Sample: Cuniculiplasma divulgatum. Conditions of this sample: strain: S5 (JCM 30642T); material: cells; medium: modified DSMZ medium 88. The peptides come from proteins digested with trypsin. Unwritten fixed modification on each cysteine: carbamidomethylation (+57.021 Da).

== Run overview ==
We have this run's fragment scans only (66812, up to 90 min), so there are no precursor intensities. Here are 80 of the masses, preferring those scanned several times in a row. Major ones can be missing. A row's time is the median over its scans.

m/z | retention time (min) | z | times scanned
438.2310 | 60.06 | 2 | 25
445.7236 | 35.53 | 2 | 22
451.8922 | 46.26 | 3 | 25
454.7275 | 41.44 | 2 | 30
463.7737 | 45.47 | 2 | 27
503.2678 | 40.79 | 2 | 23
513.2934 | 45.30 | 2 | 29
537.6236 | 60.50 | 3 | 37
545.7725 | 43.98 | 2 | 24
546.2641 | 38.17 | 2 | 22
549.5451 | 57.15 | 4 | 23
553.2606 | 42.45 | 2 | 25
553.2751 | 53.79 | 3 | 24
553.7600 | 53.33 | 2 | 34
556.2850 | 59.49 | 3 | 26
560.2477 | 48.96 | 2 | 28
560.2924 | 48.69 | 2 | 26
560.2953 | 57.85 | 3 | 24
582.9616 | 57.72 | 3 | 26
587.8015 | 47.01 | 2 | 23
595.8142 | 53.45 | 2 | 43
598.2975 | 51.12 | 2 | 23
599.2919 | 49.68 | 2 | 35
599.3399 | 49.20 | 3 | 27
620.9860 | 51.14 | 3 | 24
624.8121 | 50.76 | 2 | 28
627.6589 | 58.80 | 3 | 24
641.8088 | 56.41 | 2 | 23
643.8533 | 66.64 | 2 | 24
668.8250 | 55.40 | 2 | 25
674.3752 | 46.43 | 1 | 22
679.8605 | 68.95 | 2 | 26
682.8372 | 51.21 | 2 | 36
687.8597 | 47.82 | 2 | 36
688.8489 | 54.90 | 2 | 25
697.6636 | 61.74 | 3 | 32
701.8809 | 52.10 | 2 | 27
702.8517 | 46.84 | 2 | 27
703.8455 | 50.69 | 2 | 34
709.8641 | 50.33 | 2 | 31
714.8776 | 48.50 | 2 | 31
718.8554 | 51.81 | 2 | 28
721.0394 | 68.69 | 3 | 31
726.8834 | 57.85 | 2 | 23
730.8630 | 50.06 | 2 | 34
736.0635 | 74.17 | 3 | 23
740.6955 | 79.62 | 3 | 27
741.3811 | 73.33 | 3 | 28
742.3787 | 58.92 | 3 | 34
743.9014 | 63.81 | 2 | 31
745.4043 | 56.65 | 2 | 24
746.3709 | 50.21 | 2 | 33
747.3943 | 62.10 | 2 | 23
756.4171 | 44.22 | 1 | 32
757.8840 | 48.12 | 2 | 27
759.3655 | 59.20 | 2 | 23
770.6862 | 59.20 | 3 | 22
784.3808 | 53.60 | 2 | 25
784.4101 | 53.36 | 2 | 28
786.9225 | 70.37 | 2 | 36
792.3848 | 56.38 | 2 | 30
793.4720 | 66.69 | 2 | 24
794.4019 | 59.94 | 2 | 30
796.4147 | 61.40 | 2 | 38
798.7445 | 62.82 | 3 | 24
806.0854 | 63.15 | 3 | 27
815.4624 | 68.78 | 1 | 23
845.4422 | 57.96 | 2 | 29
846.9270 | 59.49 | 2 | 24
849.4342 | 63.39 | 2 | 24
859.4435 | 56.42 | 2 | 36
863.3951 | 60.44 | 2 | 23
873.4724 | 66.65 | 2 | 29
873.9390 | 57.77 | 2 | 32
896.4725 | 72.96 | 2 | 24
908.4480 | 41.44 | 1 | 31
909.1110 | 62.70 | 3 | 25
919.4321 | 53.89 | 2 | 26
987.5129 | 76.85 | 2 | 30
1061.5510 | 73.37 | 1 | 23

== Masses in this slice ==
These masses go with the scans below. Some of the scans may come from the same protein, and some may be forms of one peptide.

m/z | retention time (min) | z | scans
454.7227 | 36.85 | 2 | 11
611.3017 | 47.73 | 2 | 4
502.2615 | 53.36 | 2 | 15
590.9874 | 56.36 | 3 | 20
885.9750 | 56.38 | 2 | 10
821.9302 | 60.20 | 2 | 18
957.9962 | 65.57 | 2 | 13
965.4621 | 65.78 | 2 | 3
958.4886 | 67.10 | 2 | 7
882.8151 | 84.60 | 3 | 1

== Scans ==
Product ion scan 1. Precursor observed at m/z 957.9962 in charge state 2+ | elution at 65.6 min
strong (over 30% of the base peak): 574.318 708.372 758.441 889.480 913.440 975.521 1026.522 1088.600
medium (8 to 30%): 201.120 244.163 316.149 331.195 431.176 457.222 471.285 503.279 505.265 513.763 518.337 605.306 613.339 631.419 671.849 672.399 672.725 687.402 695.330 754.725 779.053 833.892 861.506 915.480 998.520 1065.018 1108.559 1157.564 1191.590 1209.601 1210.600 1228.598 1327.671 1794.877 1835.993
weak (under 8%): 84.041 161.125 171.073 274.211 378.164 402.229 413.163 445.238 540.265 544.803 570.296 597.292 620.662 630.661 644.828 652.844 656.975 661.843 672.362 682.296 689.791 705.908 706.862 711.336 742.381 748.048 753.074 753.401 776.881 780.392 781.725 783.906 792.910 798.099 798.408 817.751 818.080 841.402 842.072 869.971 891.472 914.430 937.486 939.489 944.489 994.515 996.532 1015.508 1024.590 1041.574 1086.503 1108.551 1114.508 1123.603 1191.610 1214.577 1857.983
Peptide candidates:
#1 LRENGLDDIMAIATASPK: secure
Protein: DNA repair and recombination protein RadA (radA, A0A1N5SRZ5)
Labelled peaks: y2 at 244.163, y3 at 331.195, y4 at 402.229, y9^2+ at 445.238, y5 at 503.279, b9^2+ at 513.763, b5 at 570.296, y6 at 574.318, y7 at 687.402, b13^2+ at 706.862, y8 at 758.441, b7-H2O at 780.392, b15-H2O^2+ at 783.906, b15^2+ at 792.910, b7 at 798.408, y9 at 889.480, b8 at 913.440, a9 at 998.520, b9 at 1026.522, b10 at 1157.564, b11-H2O at 1210.600, b11 at 1228.598, y13-H2O at 1327.671

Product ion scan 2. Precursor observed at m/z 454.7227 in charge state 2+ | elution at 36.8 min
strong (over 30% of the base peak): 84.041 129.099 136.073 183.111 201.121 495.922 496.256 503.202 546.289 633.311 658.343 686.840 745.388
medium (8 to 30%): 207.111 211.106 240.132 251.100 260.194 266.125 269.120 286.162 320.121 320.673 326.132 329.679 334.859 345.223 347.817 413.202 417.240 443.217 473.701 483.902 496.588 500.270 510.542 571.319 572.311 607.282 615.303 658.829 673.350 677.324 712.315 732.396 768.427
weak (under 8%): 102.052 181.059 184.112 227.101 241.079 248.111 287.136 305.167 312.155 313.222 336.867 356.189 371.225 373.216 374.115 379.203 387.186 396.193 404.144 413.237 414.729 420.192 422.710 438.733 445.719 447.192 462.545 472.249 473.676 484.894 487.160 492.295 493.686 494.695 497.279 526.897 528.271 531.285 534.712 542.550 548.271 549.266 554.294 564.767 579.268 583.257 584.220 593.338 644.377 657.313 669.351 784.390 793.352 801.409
Peptide candidates:
#1 YSSPEGIR: probable
Protein: FeCT family ABC transporter ATPase (CSP5_1114, A0A1N5UUP9)
Labelled peaks: immonium Y at 136.073, b2 at 251.100, y5^2+ at 286.162, b3-H2O at 320.121, y6-H2O^2+ at 320.673, y6^2+ at 329.679, y3 at 345.223, precursor-H2O^2+ at 445.719, y5-NH3 at 554.294, y5 at 571.319, y6 at 658.343, y7 at 745.388

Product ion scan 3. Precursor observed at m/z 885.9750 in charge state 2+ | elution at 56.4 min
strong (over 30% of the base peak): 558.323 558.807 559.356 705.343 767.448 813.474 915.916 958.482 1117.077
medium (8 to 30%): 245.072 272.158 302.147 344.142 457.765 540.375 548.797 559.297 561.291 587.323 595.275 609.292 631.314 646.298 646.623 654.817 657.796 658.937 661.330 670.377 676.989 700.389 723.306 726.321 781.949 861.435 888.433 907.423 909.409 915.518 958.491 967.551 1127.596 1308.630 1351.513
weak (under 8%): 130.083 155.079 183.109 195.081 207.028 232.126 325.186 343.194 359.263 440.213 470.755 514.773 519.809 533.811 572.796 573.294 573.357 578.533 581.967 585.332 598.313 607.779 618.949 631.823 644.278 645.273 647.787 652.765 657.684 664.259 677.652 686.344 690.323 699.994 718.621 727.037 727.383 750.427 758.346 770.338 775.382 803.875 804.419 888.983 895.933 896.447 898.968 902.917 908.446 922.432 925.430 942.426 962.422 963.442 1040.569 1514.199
Peptide candidates:
#1 KLTIEDIPGVGEATAEK: probable
Protein: DNA repair and recombination protein RadA (radA, A0A1N5SRZ5)
Labelled peaks: b10^2+ at 533.811, b6 at 700.389, y7 at 705.343, y8 at 804.419, b7 at 813.474, y9 at 861.435, y10 at 958.482, b9 at 967.551

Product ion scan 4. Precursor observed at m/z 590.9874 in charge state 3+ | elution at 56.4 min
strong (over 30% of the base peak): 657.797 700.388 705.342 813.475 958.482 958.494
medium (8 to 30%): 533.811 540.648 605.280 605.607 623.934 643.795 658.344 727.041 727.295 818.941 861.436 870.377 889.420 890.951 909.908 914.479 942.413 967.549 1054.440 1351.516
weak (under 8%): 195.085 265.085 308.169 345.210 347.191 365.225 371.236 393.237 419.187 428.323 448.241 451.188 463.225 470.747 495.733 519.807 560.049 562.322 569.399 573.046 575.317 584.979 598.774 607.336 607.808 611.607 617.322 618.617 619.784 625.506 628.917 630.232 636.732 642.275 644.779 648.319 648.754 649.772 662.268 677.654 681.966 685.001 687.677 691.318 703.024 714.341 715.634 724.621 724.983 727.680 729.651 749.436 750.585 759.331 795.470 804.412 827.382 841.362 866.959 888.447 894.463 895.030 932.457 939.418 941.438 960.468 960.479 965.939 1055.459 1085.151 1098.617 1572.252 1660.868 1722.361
Same neutral mass as scan 3, at another charge and at about the same time. Shared peaks include scan 3's b6, b7, b9, b10^2+, y7, y8, y9 and y10.
Peptide candidates:
#1 KLTIEDIPGVGEATAEK: secure
Protein: DNA repair and recombination protein RadA (radA, A0A1N5SRZ5)
Labelled peaks: y3 at 347.191, y4 at 448.241, y10-H2O^2+ at 470.747, b10^2+ at 533.811, b11^2+ at 562.322, precursor-H2O^3+ at 584.979, y6 at 648.319, b6 at 700.388, y7 at 705.342, b7-H2O at 795.470, y8 at 804.412, b7 at 813.475, y9 at 861.436, y10 at 958.482, b9 at 967.549

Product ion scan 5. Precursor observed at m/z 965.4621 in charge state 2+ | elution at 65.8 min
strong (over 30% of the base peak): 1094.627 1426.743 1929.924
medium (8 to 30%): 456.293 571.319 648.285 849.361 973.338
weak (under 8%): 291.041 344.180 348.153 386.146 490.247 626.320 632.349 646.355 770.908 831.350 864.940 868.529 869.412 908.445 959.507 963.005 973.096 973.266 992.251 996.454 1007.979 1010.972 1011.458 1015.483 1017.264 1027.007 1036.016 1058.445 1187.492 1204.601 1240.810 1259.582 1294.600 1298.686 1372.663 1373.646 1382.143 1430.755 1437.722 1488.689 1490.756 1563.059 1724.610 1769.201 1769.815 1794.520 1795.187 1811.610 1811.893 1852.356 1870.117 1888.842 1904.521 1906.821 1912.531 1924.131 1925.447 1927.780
Peptide candidates: no confident match

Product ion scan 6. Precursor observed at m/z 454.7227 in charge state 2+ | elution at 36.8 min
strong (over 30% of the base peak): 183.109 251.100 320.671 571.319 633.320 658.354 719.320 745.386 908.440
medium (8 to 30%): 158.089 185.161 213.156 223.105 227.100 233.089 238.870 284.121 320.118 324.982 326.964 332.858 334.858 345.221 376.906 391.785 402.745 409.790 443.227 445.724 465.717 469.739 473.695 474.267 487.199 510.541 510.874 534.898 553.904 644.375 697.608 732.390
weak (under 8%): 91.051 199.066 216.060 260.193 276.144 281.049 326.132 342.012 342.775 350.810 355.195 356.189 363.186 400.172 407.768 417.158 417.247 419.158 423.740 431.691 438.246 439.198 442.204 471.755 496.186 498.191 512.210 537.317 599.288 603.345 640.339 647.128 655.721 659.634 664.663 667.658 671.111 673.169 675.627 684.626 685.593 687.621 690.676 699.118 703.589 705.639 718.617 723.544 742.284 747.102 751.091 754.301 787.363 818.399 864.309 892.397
Same precursor as scan 2 and at about the same time. Shared peaks include scan 2's b2, y3, y5, y6 and y7.
Peptide candidates:
#1 YSSPEGIR: probable
Protein: FeCT family ABC transporter ATPase (CSP5_1114, A0A1N5UUP9)
Labelled peaks: y1-NH3 at 158.089, a2 at 223.105, b2-H2O at 233.089, b2 at 251.100, b3-H2O at 320.118, y6-H2O^2+ at 320.671, y3 at 345.221, precursor-H2O^2+ at 445.724, y4 at 474.267, y5 at 571.319, y6-H2O at 640.339, y6 at 658.354, y7 at 745.386

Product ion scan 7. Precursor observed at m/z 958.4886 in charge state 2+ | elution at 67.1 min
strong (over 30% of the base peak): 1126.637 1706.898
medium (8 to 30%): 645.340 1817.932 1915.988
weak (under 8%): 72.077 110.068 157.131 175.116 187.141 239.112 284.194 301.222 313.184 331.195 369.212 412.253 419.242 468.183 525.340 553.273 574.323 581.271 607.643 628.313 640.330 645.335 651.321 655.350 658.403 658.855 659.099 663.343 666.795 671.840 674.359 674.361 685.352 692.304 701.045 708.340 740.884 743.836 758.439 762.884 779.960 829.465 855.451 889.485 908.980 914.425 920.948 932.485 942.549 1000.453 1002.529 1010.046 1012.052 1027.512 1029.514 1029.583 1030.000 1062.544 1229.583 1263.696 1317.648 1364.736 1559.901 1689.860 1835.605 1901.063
Compared with scan 1, the neutral mass is about 0.98 Da heavier. The peaks in common include scan 1's y3, y6, y8 and y9. Shifted by that mass: scan 1's b8 to 914.425, b9 to 1027.512, b11 to 1229.583.
Peptide candidates:
#1 LREN(deam)GLDDIMAIATASPK: uncertain
Protein: DNA repair and recombination protein RadA (radA, A0A1N5SRZ5), if the peptide is right
Labelled peaks: y3-H2O at 313.184, y3 at 331.195, b5-H2O at 553.273, y6 at 574.323, b12^2+ at 671.840, y8 at 758.439, y9 at 889.485, b8 at 914.425, b9 at 1027.512, b11 at 1229.583, precursor at 1915.988

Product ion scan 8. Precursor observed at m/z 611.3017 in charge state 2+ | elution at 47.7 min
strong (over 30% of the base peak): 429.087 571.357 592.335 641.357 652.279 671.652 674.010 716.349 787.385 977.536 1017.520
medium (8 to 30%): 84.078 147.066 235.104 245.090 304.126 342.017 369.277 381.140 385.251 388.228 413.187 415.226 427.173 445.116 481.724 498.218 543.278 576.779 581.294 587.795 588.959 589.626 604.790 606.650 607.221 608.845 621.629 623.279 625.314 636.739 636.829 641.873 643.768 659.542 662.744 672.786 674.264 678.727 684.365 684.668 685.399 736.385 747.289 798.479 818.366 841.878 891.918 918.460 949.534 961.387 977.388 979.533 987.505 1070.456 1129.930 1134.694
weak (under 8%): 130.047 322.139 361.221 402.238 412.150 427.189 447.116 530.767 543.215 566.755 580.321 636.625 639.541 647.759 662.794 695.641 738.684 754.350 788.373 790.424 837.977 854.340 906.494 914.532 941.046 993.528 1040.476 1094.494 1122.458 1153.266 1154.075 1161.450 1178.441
Peptide candidates:
#1 YASIPDEDAIK: probable
Protein: Pantothenate kinase (CPM_1817, A0A1N5WKW9)
Labelled peaks: b2 at 235.104, b3-H2O at 304.126, b3 at 322.139, y7 at 787.385, y9 at 987.505

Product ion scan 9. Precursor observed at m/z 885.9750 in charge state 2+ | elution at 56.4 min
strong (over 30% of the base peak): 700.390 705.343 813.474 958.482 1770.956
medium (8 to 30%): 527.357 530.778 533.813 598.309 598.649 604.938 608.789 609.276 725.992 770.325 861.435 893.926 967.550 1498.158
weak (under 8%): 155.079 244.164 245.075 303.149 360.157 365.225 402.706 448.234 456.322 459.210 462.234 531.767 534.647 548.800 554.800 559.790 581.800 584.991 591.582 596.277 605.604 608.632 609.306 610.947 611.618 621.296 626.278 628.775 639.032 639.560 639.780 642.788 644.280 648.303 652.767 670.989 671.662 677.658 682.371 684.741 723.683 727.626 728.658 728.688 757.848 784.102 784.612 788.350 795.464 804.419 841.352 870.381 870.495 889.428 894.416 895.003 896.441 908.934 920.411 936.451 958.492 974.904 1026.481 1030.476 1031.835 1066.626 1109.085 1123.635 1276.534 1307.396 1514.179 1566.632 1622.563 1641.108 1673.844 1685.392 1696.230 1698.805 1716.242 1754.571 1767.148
The same precursor as scan 3 and at about the same time. The peaks in common include that scan's b6, b7, b9, b10^2+, y7, y8, y9 and y10.
Peptide candidates:
#1 KLTIEDIPGVGEATAEK: secure
Protein: DNA repair and recombination protein RadA (radA, A0A1N5SRZ5)
Labelled peaks: internal-ED at 245.075, y8^2+ at 402.706, y4 at 448.234, b4 at 456.322, internal-TIED at 459.210, b10^2+ at 533.813, b6-H2O at 682.371, b6 at 700.390, y7 at 705.343, b7-H2O at 795.464, y8 at 804.419, b7 at 813.474, y9 at 861.435, y10 at 958.482, b9 at 967.550, b10 at 1066.626, b11 at 1123.635, precursor at 1770.956

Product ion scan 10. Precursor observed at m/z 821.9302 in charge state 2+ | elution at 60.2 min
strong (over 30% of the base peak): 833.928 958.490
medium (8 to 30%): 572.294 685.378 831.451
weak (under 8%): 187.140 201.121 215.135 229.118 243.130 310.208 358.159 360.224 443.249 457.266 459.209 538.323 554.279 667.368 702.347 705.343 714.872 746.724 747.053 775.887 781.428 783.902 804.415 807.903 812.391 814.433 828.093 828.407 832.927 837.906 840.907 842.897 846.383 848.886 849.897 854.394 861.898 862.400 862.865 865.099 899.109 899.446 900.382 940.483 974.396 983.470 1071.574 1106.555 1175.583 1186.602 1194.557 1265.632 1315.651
Relative to scan 3, the neutral mass is about 128.09 Da lighter. The peaks in common include scan 3's y7, y8 and y10. Shifted by that mass: scan 3's b6 to 572.294 (b5 here), b7 to 685.378 (b6 here).
Peptide candidates:
#1 LTIEDIPGVGEATAEK: probable
Protein: DNA repair and recombination protein RadA (radA, A0A1N5SRZ5)
Labelled peaks: b2 at 215.135, internal-DI at 229.118, b3-H2O at 310.208, b4 at 457.266, internal-TIED at 459.209, b5-H2O at 554.279, b5 at 572.294, b6-H2O at 667.368, b6 at 685.378, y7 at 705.343, y14^2+ at 714.872, y8 at 804.415, y10-H2O at 940.483, y10 at 958.490, y11 at 1071.574, b11-H2O at 1106.555, y12 at 1186.602, y13 at 1315.651

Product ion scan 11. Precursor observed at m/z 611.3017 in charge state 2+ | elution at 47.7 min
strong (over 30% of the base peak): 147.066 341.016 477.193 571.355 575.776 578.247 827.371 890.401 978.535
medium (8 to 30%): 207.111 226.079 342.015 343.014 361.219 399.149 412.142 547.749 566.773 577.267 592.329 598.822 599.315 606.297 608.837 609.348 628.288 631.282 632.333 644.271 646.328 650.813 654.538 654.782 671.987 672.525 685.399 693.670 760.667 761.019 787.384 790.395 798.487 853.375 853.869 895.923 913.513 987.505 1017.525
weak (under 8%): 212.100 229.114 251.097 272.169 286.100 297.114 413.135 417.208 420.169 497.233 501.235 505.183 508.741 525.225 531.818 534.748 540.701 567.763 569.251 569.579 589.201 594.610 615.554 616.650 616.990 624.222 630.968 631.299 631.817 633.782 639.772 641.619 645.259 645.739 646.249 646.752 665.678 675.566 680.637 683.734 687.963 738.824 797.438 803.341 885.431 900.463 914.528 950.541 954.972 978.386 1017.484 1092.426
Peptide candidates:
#1 YASIPDEDAIK: probable
Protein: Pantothenate kinase (CPM_1817, A0A1N5WKW9)
Labelled peaks: a2 at 207.111, b4-H2O at 417.208, y7 at 787.384, y8 at 900.463, y9 at 987.505

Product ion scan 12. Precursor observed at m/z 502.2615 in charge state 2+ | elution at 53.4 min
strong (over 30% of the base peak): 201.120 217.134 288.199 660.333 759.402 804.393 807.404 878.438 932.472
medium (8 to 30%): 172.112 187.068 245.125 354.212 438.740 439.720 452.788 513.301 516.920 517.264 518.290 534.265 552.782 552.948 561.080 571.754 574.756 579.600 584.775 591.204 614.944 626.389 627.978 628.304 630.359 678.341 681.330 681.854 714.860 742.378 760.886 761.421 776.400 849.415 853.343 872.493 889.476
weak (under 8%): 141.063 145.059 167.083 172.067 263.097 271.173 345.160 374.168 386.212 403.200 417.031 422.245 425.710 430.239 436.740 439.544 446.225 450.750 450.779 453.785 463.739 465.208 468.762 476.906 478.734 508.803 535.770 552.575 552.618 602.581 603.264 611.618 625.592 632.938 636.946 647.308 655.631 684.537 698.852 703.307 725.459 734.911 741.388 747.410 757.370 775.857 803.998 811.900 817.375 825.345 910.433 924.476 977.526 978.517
Peptide candidates:
#1 MLELNDIR: favoured
Protein: FeCT family ABC transporter ATPase (CSP5_1114, A0A1N5UUP9), if the peptide is right
Labelled peaks: a2 at 217.134, b2 at 245.125, y2-NH3 at 271.173, y2 at 288.199, b3 at 374.168, y7^2+ at 436.740, y4 at 517.264, y5 at 630.359, y6-H2O at 741.388, y6-NH3 at 742.378, y6 at 759.402, y7 at 872.493

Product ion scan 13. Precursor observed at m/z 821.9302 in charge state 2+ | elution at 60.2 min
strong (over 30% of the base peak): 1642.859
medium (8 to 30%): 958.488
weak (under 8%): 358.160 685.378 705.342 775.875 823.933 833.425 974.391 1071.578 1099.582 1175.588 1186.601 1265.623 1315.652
The same precursor as scan 10 and at about the same time. Recurring here: that scan's b6, y7, y10, y11, y12 and y13.
Peptide candidates:
#1 LTIEDIPGVGEATAEK: probable
Protein: DNA repair and recombination protein RadA (radA, A0A1N5SRZ5)
Labelled peaks: internal-IED at 358.160, b6 at 685.378, y7 at 705.342, y10 at 958.488, y11 at 1071.578, y12 at 1186.601, y13 at 1315.652, precursor at 1642.859

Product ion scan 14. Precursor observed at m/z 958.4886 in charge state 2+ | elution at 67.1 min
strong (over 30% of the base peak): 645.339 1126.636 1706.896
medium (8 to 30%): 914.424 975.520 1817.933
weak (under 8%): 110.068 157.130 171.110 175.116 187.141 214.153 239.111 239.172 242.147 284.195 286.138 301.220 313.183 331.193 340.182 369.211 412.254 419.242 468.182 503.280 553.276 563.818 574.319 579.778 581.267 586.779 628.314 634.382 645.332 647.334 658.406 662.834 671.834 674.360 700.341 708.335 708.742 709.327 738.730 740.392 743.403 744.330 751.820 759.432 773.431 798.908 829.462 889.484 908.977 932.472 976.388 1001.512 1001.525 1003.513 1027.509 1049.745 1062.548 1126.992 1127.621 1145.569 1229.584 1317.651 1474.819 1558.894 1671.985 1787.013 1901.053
Relative to scan 1, the neutral mass is about 0.98 Da heavier. Shared peaks include that scan's y3, y5, y6 and y9. Moved by the same mass: that scan's b8 to 914.424, b9 to 1027.509, b11 to 1229.584.
Peptide candidates:
#1 LREN(deam)GLDDIMAIATASPK: uncertain
Protein: DNA repair and recombination protein RadA (radA, A0A1N5SRZ5), if the peptide is right
Labelled peaks: y3-H2O at 313.183, y3 at 331.193, y5 at 503.280, b5-H2O at 553.276, y6 at 574.319, b10^2+ at 579.778, b12-H2O^2+ at 662.834, b12^2+ at 671.834, y9 at 889.484, b8 at 914.424, b9 at 1027.509, b11 at 1229.584

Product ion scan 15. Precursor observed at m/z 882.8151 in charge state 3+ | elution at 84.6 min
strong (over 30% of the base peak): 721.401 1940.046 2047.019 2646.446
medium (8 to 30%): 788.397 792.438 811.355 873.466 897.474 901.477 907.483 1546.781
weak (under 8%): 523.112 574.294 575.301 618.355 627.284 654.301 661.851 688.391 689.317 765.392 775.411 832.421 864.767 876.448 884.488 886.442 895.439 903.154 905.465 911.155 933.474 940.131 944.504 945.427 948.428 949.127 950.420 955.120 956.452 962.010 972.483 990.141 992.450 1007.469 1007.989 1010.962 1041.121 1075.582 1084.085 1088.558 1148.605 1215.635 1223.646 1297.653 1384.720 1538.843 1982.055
Peptide candidates:
#1 TSTLTAISGYIPLIGGSIIVDGDNLR: probable
Protein: FeCT family ABC transporter ATPase (CSP5_1114, A0A1N5UUP9)
Labelled peaks: y5 at 574.294, b6 at 575.301, b7 at 688.391, y6 at 689.317, y14^2+ at 721.401, b8 at 775.411, y7 at 788.397, y8 at 901.477, y12 at 1215.635, y15 at 1538.843

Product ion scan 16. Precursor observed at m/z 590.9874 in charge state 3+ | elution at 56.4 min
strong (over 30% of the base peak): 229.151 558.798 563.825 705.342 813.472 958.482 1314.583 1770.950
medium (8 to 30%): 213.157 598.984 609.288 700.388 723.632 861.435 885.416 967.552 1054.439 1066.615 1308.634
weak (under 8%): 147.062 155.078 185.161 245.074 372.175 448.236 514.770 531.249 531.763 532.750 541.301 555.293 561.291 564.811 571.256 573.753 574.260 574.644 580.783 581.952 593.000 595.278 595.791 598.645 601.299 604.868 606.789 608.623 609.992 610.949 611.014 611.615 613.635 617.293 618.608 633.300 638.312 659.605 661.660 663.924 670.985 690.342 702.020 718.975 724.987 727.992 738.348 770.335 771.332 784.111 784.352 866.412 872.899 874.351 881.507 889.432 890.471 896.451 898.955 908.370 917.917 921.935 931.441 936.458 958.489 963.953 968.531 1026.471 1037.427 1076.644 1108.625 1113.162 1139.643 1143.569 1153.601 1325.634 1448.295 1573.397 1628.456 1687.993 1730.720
The same precursor as scan 4 and at about the same time. Shared peaks include scan 4's b6, b7, b9, y4, y7, y9 and y10.
Peptide candidates:
#1 KLTIEDIPGVGEATAEK: probable
Protein: DNA repair and recombination protein RadA (radA, A0A1N5SRZ5)
Labelled peaks: y4 at 448.236, b6 at 700.388, y7 at 705.342, b7 at 813.472, y9 at 861.435, y10 at 958.482, b9 at 967.552, b10 at 1066.615, precursor at 1770.950

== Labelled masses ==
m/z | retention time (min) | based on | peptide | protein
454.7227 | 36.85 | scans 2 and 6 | YSSPEGIR | FeCT family ABC transporter ATPase (A0A1N5UUP9)
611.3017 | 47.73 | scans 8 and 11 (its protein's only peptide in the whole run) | YASIPDEDAIK | Pantothenate kinase (A0A1N5WKW9) (rests on one peptide)
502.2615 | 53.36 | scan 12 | MLELNDIR (uncertain) | FeCT family ABC transporter ATPase (A0A1N5UUP9), if the peptide is right
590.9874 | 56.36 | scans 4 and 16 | KLTIEDIPGVGEATAEK | radA
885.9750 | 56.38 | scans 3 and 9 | KLTIEDIPGVGEATAEK | radA
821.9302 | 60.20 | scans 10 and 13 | LTIEDIPGVGEATAEK | radA
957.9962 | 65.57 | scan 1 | LRENGLDDIMAIATASPK | radA
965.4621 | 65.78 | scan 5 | not assigned | -
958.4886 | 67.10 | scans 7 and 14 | LREN(deam)GLDDIMAIATASPK (uncertain) | radA, if the peptide is right
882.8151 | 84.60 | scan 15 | TSTLTAISGYIPLIGGSIIVDGDNLR | FeCT family ABC transporter ATPase (A0A1N5UUP9)

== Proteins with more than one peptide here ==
- Scans 1, 3, 4, 9, 10, 13 and 16: 3 peptides of DNA repair and recombination protein RadA (radA, A0A1N5SRZ5). These scans cover residues 19-53 of its 331 residues. Scans 7 and 14 may belong here too.
- Scans 2, 6 and 15: 2 peptides of FeCT family ABC transporter ATPase (CSP5_1114, A0A1N5UUP9). These scans cover residues 40-65 and 232-239 of its 262 residues. Scan 12 may belong here too.